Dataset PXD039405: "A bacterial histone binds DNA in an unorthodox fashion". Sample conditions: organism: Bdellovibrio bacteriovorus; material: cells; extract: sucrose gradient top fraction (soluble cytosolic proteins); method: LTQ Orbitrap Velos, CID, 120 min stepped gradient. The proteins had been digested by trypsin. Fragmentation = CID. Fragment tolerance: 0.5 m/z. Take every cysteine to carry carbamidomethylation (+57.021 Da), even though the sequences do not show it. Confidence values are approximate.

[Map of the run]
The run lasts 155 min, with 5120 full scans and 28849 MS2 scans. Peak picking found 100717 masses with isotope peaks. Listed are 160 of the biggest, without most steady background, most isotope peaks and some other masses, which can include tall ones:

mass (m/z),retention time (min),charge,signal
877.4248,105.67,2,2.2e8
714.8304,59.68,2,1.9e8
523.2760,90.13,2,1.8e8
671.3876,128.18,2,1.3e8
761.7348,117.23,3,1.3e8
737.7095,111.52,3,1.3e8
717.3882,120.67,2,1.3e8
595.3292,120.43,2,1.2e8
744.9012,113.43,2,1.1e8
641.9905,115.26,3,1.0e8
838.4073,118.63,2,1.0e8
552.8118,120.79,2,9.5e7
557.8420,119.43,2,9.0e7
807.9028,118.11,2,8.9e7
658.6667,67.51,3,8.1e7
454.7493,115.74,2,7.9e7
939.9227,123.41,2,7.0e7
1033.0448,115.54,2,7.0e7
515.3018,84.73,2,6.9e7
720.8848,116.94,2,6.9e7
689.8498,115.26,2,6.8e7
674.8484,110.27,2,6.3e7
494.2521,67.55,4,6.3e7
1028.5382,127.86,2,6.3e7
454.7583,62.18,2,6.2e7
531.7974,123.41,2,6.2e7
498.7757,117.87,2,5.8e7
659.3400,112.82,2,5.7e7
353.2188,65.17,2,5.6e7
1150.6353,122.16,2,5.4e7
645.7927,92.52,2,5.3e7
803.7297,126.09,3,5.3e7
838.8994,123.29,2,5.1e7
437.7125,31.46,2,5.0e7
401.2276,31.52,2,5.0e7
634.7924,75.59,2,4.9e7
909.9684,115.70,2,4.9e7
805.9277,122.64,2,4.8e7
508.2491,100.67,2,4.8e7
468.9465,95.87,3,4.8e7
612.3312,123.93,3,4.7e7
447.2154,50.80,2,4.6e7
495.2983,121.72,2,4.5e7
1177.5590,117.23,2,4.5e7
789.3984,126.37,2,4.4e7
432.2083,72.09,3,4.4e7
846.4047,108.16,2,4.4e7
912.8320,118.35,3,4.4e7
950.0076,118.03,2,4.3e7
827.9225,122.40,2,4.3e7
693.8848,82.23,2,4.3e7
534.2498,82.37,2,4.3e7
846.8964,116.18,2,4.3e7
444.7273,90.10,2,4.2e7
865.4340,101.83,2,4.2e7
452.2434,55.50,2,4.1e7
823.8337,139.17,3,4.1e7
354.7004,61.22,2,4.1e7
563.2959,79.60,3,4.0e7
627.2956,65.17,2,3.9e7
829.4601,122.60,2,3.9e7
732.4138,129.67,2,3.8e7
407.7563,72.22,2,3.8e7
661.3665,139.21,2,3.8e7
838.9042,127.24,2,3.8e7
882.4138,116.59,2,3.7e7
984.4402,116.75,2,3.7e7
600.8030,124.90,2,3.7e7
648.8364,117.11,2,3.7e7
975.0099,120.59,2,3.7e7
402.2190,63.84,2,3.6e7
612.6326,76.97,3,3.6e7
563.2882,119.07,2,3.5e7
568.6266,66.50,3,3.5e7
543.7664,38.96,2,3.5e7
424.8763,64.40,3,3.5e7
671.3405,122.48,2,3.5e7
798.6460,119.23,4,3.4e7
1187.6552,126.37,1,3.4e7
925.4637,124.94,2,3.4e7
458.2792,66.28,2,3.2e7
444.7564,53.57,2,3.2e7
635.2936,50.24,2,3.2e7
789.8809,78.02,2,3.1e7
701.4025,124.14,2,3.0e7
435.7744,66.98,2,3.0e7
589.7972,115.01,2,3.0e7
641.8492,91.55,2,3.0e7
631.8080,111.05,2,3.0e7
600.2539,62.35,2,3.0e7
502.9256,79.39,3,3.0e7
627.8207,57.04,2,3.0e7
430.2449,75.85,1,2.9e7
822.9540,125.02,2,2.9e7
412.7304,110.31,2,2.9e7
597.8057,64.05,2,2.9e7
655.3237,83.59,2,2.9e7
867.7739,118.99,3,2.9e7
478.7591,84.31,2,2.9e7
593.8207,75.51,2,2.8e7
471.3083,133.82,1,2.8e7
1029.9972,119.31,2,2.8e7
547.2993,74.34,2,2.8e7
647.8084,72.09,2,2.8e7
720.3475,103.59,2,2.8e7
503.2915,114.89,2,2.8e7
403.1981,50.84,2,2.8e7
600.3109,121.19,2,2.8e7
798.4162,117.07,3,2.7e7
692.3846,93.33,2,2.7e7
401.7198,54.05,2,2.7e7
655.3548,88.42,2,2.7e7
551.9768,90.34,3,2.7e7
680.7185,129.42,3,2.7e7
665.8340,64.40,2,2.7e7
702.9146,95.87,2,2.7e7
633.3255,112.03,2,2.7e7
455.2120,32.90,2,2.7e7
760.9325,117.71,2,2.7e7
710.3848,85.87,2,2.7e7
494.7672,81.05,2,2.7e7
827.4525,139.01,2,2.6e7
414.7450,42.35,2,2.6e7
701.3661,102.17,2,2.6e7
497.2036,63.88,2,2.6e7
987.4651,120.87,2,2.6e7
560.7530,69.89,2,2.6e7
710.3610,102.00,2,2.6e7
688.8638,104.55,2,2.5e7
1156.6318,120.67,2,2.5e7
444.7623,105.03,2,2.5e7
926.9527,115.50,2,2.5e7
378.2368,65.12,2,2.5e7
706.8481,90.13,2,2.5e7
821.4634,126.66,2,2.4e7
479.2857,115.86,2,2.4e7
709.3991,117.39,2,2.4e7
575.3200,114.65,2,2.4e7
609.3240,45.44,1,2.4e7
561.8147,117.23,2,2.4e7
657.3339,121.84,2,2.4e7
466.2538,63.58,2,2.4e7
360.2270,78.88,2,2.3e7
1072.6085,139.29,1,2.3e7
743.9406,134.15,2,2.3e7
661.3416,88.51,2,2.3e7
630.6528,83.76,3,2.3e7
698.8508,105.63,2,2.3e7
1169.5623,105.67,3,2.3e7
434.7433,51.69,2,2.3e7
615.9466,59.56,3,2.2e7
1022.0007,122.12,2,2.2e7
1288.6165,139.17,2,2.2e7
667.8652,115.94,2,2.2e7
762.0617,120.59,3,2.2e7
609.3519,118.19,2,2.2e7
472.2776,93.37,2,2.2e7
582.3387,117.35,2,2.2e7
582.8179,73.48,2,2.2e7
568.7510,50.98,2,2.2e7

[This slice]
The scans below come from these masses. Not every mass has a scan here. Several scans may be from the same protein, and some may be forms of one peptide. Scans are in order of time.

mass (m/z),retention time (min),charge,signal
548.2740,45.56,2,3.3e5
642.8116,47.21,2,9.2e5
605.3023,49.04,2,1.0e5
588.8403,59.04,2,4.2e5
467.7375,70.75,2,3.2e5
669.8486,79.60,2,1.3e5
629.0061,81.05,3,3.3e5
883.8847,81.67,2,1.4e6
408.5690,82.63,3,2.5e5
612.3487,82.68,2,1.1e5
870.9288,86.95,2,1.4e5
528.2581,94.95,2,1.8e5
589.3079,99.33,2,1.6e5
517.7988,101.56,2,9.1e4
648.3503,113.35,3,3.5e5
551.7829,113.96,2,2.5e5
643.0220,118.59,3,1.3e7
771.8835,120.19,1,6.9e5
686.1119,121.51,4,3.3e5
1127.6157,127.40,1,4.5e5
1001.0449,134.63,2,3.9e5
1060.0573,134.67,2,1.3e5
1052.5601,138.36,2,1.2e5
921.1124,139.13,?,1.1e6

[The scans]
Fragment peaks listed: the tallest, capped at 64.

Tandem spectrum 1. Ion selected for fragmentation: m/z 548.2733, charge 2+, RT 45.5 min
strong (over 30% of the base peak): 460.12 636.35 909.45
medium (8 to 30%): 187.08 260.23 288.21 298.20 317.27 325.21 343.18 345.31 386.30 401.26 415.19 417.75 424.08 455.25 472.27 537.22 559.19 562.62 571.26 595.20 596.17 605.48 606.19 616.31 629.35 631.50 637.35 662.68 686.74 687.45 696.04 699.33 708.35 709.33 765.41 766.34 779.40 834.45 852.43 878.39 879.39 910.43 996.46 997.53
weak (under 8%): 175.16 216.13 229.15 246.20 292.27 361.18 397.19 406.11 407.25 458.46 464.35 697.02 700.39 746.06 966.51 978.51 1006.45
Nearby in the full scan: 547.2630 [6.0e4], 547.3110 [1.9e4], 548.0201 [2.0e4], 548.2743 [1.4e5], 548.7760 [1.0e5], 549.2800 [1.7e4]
Peptide call: VSGSEVGYAAR
P(correct): 99%
Source protein: Cytochrome c domain-containing protein (Bd2529, Q6MK81)
Ion assignments: 175.16 y1; 187.08 b2; 216.13 a3; 229.15 y2-17; 246.20 y2; 317.27 y3; 455.25 y9^2+; 460.12 b5; 537.22 y5; 559.19 b6; 616.31 b7; 636.35 y6; 637.35 y6 isotope; 765.41 y7; 766.34 y7 isotope; 779.40 b8; 834.45 y8-18; 852.43 y8; 909.45 y9; 910.43 y9 isotope; 978.51 y10-18; 996.46 y10; 997.53 y10 isotope

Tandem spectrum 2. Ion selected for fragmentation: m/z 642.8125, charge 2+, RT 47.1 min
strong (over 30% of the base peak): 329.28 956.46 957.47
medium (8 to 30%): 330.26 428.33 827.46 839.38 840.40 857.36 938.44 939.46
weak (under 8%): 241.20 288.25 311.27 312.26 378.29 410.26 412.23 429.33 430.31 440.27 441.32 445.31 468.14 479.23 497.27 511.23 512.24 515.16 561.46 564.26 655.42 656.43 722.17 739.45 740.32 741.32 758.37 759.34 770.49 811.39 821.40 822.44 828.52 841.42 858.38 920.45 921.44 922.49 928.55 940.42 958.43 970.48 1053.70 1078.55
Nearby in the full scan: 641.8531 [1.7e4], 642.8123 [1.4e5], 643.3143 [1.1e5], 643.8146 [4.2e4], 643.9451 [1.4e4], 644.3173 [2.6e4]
Peptide call: EAQEGDQVVPGR
P(correct): 99%
Source protein: Protein-glutamate methylesterase/protein-glutamine glutaminase (cheB, P62635)
Ion assignments: 329.28 y3; 428.33 y4; 429.33 y4 isotope; 440.27 b4-18; 655.42 y6; 656.43 y6 isotope; 740.32 b7-18; 758.37 b7; 759.34 b7 isotope; 770.49 y7; 827.46 y8; 828.52 y8 isotope; 839.38 b8-18; 857.36 b8; 858.38 b8 isotope; 938.44 b9-18; 956.46 y9 or b9

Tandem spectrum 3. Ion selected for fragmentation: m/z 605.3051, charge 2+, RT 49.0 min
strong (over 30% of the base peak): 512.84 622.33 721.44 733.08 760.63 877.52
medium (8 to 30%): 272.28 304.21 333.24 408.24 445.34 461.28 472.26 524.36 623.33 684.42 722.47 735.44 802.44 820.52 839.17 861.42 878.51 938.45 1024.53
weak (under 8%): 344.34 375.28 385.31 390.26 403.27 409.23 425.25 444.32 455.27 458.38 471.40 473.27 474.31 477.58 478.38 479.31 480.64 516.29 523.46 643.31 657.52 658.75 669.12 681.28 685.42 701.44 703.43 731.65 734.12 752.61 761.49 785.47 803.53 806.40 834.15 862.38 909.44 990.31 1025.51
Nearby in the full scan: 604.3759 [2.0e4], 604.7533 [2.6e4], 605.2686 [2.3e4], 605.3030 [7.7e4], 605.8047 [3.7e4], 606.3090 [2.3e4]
Peptide call: NAM(ox)GVVLTGM(ox)GK
P(correct): 99%
Source protein: Protein-glutamate methylesterase/protein-glutamine glutaminase (cheB, P62635)
Ion assignments: 333.24 b3 or y3-18; 408.24 y4; 409.23 y4 isotope; 461.28 a5; 472.26 b5-17; 473.27 b5-17 isotope; 512.84 y10^2+; 622.33 y6; 623.33 y6 isotope; 684.42 b7-17; 685.42 b7-17 isotope; 701.44 b7; 703.43 y7-18; 721.44 y7; 722.47 y7 isotope; 785.47 b8-17; 802.44 b8; 820.52 y8; 877.52 y9; 878.51 y9 isotope; 1024.53 y10; 1025.51 y10 isotope

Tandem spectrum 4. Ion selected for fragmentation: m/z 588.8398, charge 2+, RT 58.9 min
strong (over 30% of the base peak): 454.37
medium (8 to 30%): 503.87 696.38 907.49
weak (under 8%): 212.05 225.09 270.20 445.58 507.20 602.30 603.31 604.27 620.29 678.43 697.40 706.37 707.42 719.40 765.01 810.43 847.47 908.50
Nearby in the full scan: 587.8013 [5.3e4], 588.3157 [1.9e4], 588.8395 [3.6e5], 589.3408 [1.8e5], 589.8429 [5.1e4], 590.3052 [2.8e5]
Peptide call: AVVPNPGAPVQK
P(correct): 90%
Source protein: Protein-glutamate methylesterase/protein-glutamine glutaminase (cheB, P62635)
Ion assignments: 270.20 b3; 454.37 y9^2+; 503.87 y10^2+; 696.38 y7; 697.40 y7 isotope; 706.37 b8; 707.42 b8 isotope; 907.49 y9; 908.50 y9 isotope

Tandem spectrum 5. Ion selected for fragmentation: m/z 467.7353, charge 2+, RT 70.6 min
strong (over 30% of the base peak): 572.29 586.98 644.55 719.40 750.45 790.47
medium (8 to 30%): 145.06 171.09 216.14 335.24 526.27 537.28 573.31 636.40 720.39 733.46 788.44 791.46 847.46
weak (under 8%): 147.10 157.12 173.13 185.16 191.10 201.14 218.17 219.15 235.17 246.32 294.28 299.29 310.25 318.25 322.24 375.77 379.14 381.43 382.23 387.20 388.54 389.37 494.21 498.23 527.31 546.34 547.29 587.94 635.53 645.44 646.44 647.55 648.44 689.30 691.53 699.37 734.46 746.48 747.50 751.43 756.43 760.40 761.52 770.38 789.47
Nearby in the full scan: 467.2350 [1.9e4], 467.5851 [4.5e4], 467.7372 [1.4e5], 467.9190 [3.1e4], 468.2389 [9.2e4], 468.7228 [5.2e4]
Peptide call: SGAFYYVK
P(correct): 99%
Source protein: Protein-glutamate methylesterase/protein-glutamine glutaminase (cheB, P62635)
Ion assignments: 145.06 b2; 147.10 y1; 216.14 b3; 246.32 y2; 335.24 a4; 498.23 a5; 526.27 b5; 527.31 b5 isotope; 572.29 y4; 573.31 y4 isotope; 689.30 b6; 719.40 y5; 720.39 y5 isotope; 760.40 a7; 770.38 b7-18; 788.44 b7; 789.47 b7 isotope; 790.47 y6; 791.46 y6 isotope; 847.46 y7

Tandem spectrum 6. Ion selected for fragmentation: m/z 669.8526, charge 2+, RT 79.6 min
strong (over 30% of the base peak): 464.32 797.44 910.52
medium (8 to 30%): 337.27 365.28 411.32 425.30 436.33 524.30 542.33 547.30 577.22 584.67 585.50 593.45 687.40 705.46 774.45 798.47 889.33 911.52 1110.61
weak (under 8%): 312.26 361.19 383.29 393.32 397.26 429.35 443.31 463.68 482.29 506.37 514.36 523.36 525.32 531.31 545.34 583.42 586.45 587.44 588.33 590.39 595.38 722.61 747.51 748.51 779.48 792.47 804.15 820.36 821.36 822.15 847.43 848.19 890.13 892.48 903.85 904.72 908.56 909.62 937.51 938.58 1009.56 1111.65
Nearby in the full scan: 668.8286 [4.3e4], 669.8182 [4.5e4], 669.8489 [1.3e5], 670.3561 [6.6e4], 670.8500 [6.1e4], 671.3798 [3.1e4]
Peptide call: EVTVLYSPSSTR
P(correct): 99%
Source protein: Uncharacterized protein (Bd3181, Q6MIH6)
Ion assignments: 312.26 b3-18; 411.32 b4-18; 429.35 b4; 514.36 a5; 524.30 b5-18; 525.32 b5-18 isotope; 542.33 b5; 547.30 y5; 687.40 b6-18; 705.46 b6; 774.45 b7-18; 779.48 y7-18; 792.47 b7; 797.44 y7; 798.47 y7 isotope; 892.48 y8-18; 910.52 y8; 911.52 y8 isotope; 1009.56 y9; 1110.61 y10; 1111.65 y10 isotope

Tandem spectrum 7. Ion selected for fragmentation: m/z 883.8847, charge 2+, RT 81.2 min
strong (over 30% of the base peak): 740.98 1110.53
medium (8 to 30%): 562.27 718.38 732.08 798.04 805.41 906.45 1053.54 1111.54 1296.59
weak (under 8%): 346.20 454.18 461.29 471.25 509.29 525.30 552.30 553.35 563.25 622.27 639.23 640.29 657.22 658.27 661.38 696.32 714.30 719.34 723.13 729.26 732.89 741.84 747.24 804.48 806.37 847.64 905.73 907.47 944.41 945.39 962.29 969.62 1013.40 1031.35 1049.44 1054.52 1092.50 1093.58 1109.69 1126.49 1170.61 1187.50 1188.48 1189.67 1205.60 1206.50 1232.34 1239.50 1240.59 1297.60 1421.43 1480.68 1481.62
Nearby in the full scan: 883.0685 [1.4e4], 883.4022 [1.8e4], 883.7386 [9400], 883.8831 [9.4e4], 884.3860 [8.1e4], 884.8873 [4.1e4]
Peptide call: no reliable match

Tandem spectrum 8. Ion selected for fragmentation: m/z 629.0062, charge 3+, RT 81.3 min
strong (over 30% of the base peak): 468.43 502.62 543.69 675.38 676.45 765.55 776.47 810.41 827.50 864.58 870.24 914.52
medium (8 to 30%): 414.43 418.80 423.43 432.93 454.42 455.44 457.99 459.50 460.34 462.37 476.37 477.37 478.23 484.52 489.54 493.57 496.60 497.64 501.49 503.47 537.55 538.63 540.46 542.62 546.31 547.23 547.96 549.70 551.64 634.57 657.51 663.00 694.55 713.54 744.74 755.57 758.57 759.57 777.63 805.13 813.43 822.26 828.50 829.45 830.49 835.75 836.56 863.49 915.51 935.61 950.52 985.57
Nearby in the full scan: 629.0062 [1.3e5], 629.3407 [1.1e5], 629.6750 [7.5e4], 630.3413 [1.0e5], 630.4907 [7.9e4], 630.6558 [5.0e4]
Peptide call: TTHQLLAVASSTGGTEALK
P(correct): 70%
Other contenders: TTHQLIAVASSTGGTEALK [30%]
Source protein: Protein-glutamate methylesterase/protein-glutamine glutaminase (cheB, P62635)
Ion assignments, assuming the first: 460.34 y4; 468.43 b9^2+ or b4; 634.57 b13^2+; 663.00 b14^2+; 675.38 y7; 676.45 y7 isotope; 694.55 b6; 713.54 b15^2+; 765.55 b7; 776.47 y8; 777.63 y8 isotope; 813.43 b17^2+; 863.49 y9; 864.58 b8; 870.24 b18^2+; 935.61 b9; 950.52 y10

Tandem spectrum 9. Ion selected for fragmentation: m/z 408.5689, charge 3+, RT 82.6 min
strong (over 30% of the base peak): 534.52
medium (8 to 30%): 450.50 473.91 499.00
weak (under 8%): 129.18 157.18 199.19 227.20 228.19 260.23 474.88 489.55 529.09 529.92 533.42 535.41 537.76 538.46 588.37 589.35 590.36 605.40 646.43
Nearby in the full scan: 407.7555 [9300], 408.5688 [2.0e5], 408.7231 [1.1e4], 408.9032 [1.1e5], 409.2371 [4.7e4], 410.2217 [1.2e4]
Peptide call: GVAPHFGQLLGK
P(correct): 90%
Source protein: DUF2007 domain-containing protein (Bd2782, Q6MJJ5)
Ion assignments: 157.18 b2; 450.50 y8^2+; 499.00 y9^2+; 534.52 y10^2+

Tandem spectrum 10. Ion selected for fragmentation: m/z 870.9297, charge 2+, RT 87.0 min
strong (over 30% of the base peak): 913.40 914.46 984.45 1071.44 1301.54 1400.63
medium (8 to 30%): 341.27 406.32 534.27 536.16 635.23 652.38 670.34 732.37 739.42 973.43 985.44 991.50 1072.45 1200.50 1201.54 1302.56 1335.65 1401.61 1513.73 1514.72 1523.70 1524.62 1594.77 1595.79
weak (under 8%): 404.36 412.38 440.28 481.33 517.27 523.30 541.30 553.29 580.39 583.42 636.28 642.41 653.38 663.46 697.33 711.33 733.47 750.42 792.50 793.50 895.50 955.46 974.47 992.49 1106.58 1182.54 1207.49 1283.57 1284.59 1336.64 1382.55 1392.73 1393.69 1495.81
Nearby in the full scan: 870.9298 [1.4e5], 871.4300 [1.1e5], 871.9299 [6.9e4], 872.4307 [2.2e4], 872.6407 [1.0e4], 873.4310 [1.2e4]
Peptide call: VQIVTESAYDTQGMAK
P(correct): 99%
Source protein: DUF2007 domain-containing protein (Bd2782, Q6MJJ5)
Ion assignments: 341.27 b3; 406.32 y4; 412.38 a4; 440.28 b4; 517.27 y5-17; 523.30 b5-18; 534.27 y5; 536.16 y10^2+; 541.30 b5; 635.23 y6; 636.28 y6 isotope; 642.41 a6; 652.38 b6-18; 670.34 b6; 732.37 y7-18; 733.47 y7-18 isotope; 739.42 b7-18; 750.42 y7; 895.50 y8-18; 913.40 y8; 914.46 y8 isotope; 973.43 b9-18; 984.45 y9; 985.44 y9 isotope; 991.50 b9; 992.49 b9 isotope; 1071.44 y10; 1072.45 y10 isotope; 1106.58 b10; 1182.54 y11-18; 1200.50 y11; 1201.54 y11 isotope; 1207.49 b11; 1283.57 y12-18; 1301.54 y12; 1302.56 y12 isotope; 1335.65 b12; 1336.64 b12 isotope; 1382.55 y13-18; 1392.73 b13; 1393.69 b13 isotope; 1400.63 y13; 1401.61 y13 isotope; 1513.73 y14; 1514.72 y14 isotope; 1523.70 b14; 1594.77 b15; 1595.79 b15 isotope

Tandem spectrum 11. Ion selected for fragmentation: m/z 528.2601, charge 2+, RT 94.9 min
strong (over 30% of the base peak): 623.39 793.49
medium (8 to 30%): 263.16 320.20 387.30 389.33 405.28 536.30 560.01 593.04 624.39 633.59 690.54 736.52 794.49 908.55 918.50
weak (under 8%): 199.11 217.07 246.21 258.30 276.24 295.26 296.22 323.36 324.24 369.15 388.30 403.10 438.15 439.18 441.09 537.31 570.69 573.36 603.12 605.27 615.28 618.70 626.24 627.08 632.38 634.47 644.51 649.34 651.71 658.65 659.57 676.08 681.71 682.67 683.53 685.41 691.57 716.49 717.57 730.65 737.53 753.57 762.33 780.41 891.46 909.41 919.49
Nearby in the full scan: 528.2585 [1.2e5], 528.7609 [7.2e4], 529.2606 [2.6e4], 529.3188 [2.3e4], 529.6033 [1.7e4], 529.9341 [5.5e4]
Peptide call: M(ox)DGISFLEK
P(correct): 99%
Source protein: Protein-glutamate methylesterase/protein-glutamine glutaminase (cheB, P62635)
Ion assignments: 258.30 y2-18; 263.16 b2; 276.24 y2; 320.20 b3; 389.33 y3; 405.28 a4; 536.30 y4; 537.31 y4 isotope; 623.39 y5; 624.39 y5 isotope; 649.34 b6-18; 736.52 y6; 737.53 y6 isotope; 762.33 b7-18; 780.41 b7; 793.49 y7; 794.49 y7 isotope; 908.55 y8

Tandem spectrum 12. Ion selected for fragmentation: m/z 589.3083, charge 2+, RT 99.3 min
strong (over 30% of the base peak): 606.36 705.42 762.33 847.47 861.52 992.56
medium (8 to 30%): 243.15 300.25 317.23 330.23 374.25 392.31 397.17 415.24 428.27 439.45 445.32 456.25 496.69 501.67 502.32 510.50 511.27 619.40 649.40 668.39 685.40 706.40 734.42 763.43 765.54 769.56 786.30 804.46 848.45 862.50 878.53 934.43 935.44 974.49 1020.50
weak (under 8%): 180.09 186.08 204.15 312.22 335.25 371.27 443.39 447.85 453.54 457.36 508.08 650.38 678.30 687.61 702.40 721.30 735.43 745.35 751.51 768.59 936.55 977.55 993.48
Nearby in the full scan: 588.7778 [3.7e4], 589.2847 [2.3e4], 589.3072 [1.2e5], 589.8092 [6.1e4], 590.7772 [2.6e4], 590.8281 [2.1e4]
Peptide call: NAMGVVLTGMGK
P(correct): 99%
Source protein: Protein-glutamate methylesterase/protein-glutamine glutaminase (cheB, P62635)
Ion assignments: 186.08 b2; 204.15 y2; 317.23 b3 or y3-18; 335.25 y3; 374.25 b4 or y4-18; 392.31 y4; 445.32 a5; 456.25 b5-17; 457.36 b5-17 isotope; 606.36 y6; 668.39 b7-17; 685.40 b7; 705.42 y7; 706.40 y7 isotope; 786.30 b8; 804.46 y8; 861.52 y9; 862.50 y9 isotope; 974.49 b10; 992.56 y10; 993.48 y10 isotope

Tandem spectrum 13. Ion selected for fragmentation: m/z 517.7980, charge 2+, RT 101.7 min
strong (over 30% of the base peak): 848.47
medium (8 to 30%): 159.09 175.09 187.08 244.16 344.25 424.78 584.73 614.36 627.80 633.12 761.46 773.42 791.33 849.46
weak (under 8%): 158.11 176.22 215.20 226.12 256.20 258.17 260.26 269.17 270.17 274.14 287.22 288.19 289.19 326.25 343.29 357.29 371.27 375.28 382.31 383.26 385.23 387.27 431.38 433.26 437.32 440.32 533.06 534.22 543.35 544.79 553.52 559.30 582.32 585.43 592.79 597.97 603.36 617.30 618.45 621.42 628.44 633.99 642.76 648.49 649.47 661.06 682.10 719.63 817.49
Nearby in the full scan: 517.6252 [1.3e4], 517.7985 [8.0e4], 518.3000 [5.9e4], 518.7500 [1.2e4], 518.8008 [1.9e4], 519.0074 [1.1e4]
Peptide call: SVSFISGLPK
P(correct): 99%
Source protein: Phytase-like domain-containing protein (Bd3293, Q6MI76)
Ion assignments: 159.09 a2; 187.08 b2; 226.12 y2-18; 244.16 y2; 256.20 b3-18; 274.14 b3; 357.29 y3; 424.78 y8^2+; 603.36 b6-18; 614.36 y6; 621.42 b6; 761.46 y7; 773.42 b8-18; 791.33 b8; 848.47 y8; 849.46 y8 isotope

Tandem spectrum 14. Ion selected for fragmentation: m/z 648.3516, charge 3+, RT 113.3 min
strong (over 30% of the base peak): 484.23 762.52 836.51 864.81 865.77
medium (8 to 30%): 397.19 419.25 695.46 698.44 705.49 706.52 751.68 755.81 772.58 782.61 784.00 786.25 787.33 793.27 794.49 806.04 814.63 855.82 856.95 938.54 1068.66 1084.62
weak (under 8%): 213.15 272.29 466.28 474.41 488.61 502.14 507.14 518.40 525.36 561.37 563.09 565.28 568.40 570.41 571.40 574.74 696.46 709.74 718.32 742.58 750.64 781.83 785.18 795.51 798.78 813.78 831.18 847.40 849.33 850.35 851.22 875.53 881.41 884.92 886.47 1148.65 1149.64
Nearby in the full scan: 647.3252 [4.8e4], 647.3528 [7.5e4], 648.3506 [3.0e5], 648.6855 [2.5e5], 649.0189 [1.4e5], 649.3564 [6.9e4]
Peptide call: LVALKPDVMTLDVEM(ox)PR
P(correct): 99%
Source protein: Protein-glutamate methylesterase/protein-glutamine glutaminase (cheB, P62635)
Ion assignments: 213.15 b2; 272.29 y2; 397.19 b4; 419.25 y3; 484.23 b9^2+; 525.36 b5; 698.44 b13^2+; 762.52 y6; 836.51 b15^2+ or b8; 856.95 y15-18^2+; 875.53 y7; 884.92 b16^2+; 1068.66 b10

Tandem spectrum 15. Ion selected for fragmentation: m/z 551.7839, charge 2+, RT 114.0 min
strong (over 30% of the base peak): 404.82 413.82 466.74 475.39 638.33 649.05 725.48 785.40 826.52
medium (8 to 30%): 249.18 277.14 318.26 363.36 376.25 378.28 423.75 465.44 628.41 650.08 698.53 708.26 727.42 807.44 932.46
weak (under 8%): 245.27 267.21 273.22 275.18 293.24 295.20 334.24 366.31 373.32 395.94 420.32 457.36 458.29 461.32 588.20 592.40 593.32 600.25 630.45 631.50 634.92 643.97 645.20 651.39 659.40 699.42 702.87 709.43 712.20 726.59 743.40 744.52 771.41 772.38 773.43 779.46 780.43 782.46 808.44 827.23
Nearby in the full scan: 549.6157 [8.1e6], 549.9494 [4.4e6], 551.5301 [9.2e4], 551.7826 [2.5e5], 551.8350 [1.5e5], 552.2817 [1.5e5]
Peptide call: GLFFYVNDK
P(correct): 99%
Source protein: Cytochrome c domain-containing protein (Bd2529, Q6MK81)
Ion assignments: 245.27 y2-17; 318.26 b3; 376.25 y3; 457.36 y4-18; 465.44 b4; 466.74 y7^2+; 475.39 y4; 628.41 b5; 638.33 y5; 727.42 b6; 785.40 y6; 932.46 y7

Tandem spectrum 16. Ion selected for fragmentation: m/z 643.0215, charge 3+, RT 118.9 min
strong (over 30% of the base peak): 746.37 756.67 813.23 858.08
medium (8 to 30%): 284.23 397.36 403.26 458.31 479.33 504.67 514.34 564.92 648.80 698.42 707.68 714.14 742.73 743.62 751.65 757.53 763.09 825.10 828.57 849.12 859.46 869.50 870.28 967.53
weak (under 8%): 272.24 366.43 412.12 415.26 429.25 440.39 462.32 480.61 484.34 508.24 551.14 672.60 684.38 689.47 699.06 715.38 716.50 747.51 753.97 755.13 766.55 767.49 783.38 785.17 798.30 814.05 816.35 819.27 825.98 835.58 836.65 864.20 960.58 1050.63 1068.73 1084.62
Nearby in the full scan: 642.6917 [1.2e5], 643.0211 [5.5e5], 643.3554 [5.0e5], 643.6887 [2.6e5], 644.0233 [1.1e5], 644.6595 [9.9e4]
Against scan 14, this peptide measures about 15.99 Da lighter. The peaks in common include scan 14's b4, b9^2+, b10, b13^2+ and y2. Shifted by that mass: that scan's y3 to 403.26, y6 to 746.37, y7 to 859.46.
Peptide call: LVALKPDVMTLDVEMPR
P(correct): 99%
Source protein: Protein-glutamate methylesterase/protein-glutamine glutaminase (cheB, P62635)
Ion assignments: 272.24 y2; 284.23 b3; 397.36 b4; 403.26 y3; 484.34 b9^2+; 514.34 y4-18; 648.80 b12^2+; 698.42 b13^2+; 746.37 y6; 747.51 y6 isotope; 763.09 b14^2+; 828.57 b15^2+; 836.65 b8; 849.12 y15-18^2+; 858.08 y15^2+; 859.46 y7; 960.58 y8; 967.53 b9; 1050.63 b10-18; 1068.73 b10

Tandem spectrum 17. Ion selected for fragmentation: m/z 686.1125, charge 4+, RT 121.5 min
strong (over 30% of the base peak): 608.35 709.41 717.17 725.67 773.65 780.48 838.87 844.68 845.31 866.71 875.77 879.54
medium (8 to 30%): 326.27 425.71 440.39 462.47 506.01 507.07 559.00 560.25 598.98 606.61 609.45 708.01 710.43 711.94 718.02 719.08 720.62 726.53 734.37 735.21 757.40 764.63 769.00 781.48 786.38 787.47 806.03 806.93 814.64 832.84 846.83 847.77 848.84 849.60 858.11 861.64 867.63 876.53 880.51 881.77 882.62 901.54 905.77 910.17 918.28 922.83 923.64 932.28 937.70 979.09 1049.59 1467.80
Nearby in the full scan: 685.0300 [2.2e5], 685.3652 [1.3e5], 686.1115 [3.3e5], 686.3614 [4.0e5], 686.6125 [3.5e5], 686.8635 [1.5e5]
Peptide call: PLDFDVVHSWLGTPQGIVATPHAQR
P(correct): 99%
Source protein: GTP cyclohydrolase FolE2 (folE2, Q6MKE9)
Ion assignments: 326.27 b3; 440.39 y8^2+; 462.47 b8^2+; 506.01 b9^2+; 598.98 b10^2+; 608.35 y5; 609.45 y5 isotope; 709.41 y6; 710.43 y6 isotope; 717.17 y14^2+; 725.67 b13-18^2+; 734.37 b13^2+; 757.40 y21^3+; 764.63 y15-18^2+; 773.65 y15^2+; 780.48 y7; 781.48 y7 isotope; 786.38 b7; 844.68 y23^3+; 846.83 b15^2+; 866.71 y16^2+; 875.77 b16^2+; 879.54 y8; 880.51 y8 isotope; 910.17 y17^2+; 932.28 b17^2+; 1049.59 y10; 1467.80 b13

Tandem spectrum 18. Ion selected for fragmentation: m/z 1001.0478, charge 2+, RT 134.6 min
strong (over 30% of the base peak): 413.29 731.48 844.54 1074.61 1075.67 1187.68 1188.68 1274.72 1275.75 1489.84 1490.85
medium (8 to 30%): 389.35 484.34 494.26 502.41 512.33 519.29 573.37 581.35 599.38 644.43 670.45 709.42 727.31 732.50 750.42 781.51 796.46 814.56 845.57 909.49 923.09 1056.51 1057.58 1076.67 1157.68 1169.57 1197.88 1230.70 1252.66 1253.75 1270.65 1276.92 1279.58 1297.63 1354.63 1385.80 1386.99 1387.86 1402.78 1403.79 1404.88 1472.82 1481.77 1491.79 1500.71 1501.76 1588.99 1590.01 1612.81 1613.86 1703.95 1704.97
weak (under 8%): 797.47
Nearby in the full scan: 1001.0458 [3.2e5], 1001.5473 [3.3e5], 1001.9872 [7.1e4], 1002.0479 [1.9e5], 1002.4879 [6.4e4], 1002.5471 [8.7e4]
Peptide call: PSIDVSQSLETLSAAIIEK
P(correct): 99%
Source protein: Protein-glutamate methylesterase/protein-glutamine glutaminase (cheB, P62635)
Ion assignments: 389.35 y3; 413.29 b4; 484.34 a5 or y4-18; 494.26 b5-18; 502.41 y4; 512.33 b5; 573.37 y5; 581.35 b6-18; 599.38 b6; 644.43 y6; 709.42 b7-18; 727.31 b7; 731.48 y7; 732.50 y7 isotope; 796.46 b8-18; 814.56 b8; 844.54 y8; 845.57 y8 isotope; 909.49 b9-18; 1056.51 b10; 1074.61 y10; 1075.67 y10 isotope; 1157.68 b11; 1187.68 y11; 1188.68 y11 isotope; 1252.66 b12-18; 1253.75 b12-18 isotope; 1270.65 b12; 1274.72 y12; 1275.75 y12 isotope; 1385.80 y13-17; 1386.99 y13-17 isotope; 1402.78 y13; 1403.79 y13 isotope; 1472.82 y14-17; 1481.77 b15-18; 1489.84 y14; 1490.85 y14 isotope; 1588.99 y15; 1590.01 y15 isotope; 1612.81 b16; 1613.86 b16 isotope; 1703.95 y16; 1704.97 y16 isotope

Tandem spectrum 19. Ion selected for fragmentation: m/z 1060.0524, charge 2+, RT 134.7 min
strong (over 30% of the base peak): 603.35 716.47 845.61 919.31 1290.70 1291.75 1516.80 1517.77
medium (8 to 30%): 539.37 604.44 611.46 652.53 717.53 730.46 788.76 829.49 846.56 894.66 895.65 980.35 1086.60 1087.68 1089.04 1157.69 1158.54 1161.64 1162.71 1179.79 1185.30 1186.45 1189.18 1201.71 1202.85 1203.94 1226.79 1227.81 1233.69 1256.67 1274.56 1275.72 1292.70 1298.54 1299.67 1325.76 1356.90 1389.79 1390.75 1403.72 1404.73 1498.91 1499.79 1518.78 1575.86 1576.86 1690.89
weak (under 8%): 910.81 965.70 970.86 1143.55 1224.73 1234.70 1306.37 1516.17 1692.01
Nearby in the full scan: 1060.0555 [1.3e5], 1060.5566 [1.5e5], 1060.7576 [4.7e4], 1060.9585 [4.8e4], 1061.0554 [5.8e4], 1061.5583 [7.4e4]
Peptide call: FAPIDWVGM(ox)GAIELPVM(ox)LK
P(correct): 95%
Source protein: GTP cyclohydrolase FolE2 (folE2, Q6MKE9)
Ion assignments: 603.35 y5; 604.44 y5 isotope; 716.47 y6; 717.53 y6 isotope; 730.46 b6; 829.49 b7; 845.61 y7; 846.56 y7 isotope; 1086.60 y10; 1087.68 y10 isotope; 1143.55 b11-18; 1161.64 b11; 1162.71 b11 isotope; 1233.69 y11; 1234.70 y11 isotope; 1256.67 b12-18; 1274.56 b12; 1275.72 b12 isotope; 1290.70 y12; 1291.75 y12 isotope; 1389.79 y13; 1390.75 y13 isotope; 1403.72 b13; 1516.80 b14; 1517.77 b14 isotope; 1575.86 y14; 1576.86 y14 isotope; 1690.89 y15; 1692.01 y15 isotope

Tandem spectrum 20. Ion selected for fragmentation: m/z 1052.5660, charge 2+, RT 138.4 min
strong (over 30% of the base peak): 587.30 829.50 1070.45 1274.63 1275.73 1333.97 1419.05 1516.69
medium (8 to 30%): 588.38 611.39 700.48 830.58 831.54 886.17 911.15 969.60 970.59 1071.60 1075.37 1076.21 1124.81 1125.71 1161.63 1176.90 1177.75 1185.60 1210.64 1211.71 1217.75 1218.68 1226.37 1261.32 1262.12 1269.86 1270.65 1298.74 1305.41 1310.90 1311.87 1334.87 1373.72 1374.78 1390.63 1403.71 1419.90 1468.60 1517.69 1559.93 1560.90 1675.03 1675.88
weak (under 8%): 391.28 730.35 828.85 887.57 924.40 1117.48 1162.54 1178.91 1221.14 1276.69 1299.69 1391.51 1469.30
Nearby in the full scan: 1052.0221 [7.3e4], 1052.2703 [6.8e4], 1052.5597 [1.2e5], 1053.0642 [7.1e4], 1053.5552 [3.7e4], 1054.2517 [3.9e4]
Peptide call: FAPIDWVGM(ox)GAIELPVMLK at M+1
P(correct): 85%
Other contenders: something else [15%]
Source protein: GTP cyclohydrolase FolE2 (folE2, Q6MKE9)
Ion assignments: 391.28 y3; 587.30 y5; 588.38 y5 isotope; 700.48 y6; 730.35 b6; 828.85 y15-18^2+; 829.50 y7; 830.58 y7 isotope; 1070.45 y10; 1071.60 y10 isotope; 1161.63 b11; 1162.54 b11 isotope; 1217.75 y11; 1218.68 y11 isotope; 1274.63 y12; 1275.73 y12 isotope; 1373.72 y13; 1374.78 y13 isotope; 1403.71 b13; 1516.69 b14; 1517.69 b14 isotope; 1559.93 y14; 1560.90 y14 isotope

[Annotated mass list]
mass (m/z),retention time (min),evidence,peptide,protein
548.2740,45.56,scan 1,VSGSEVGYAAR,Cytochrome c domain-containing protein (Q6MK81)
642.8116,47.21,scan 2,EAQEGDQVVPGR,cheB
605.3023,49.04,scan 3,NAM(ox)GVVLTGM(ox)GK,cheB
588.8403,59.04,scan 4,AVVPNPGAPVQK,cheB
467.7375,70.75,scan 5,SGAFYYVK,cheB
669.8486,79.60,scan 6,EVTVLYSPSSTR,Uncharacterized protein (Q6MIH6)
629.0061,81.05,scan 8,TTHQLLAVASSTGGTEALK (I or L uncertain),cheB
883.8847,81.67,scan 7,no label,-
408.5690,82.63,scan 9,GVAPHFGQLLGK,DUF2007 domain-containing protein (Q6MJJ5)
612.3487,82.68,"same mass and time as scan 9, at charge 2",GVAPHFGQLLGK,DUF2007 domain-containing protein (Q6MJJ5)
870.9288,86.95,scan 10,VQIVTESAYDTQGMAK,DUF2007 domain-containing protein (Q6MJJ5)
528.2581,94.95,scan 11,M(ox)DGISFLEK,cheB
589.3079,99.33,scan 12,NAMGVVLTGMGK,cheB
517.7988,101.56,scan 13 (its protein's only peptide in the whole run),SVSFISGLPK,Phytase-like domain-containing protein (Q6MI76) (rests on one peptide)
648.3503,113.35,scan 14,LVALKPDVMTLDVEM(ox)PR,cheB
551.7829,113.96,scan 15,GLFFYVNDK,Cytochrome c domain-containing protein (Q6MK81)
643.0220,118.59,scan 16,LVALKPDVMTLDVEMPR,cheB
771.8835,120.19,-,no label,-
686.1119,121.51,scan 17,PLDFDVVHSWLGTPQGIVATPHAQR,folE2
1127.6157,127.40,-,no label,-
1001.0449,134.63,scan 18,PSIDVSQSLETLSAAIIEK,cheB
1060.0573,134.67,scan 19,FAPIDWVGM(ox)GAIELPVM(ox)LK,folE2
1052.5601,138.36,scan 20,FAPIDWVGM(ox)GAIELPVMLK at M+1,folE2
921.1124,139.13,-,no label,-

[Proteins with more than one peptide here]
- Scans 1 and 15: 2 peptides of Cytochrome c domain-containing protein (Bd2529, Q6MK81). These scans cover residues 226-236 and 253-261 of its 419 residues.
- Scans 2, 3, 4, 5, 8, 11, 12, 14, 16 and 18: 8 peptides of Protein-glutamate methylesterase/protein-glutamine glutaminase (cheB, P62635). These scans cover residues 46-71, 109-127, 141-152, 161-179, 220-231, 246-253 and 281-292 of its 354 residues.
- Scans 9 and 10: 2 peptides of DUF2007 domain-containing protein (Bd2782, Q6MJJ5). These scans cover residues 43-54 and 79-94 of its 163 residues.
- Scans 17, 19 and 20: 2 peptides of GTP cyclohydrolase FolE2 (folE2, Q6MKE9). These scans cover residues 18-36 and 179-203 of its 304 residues.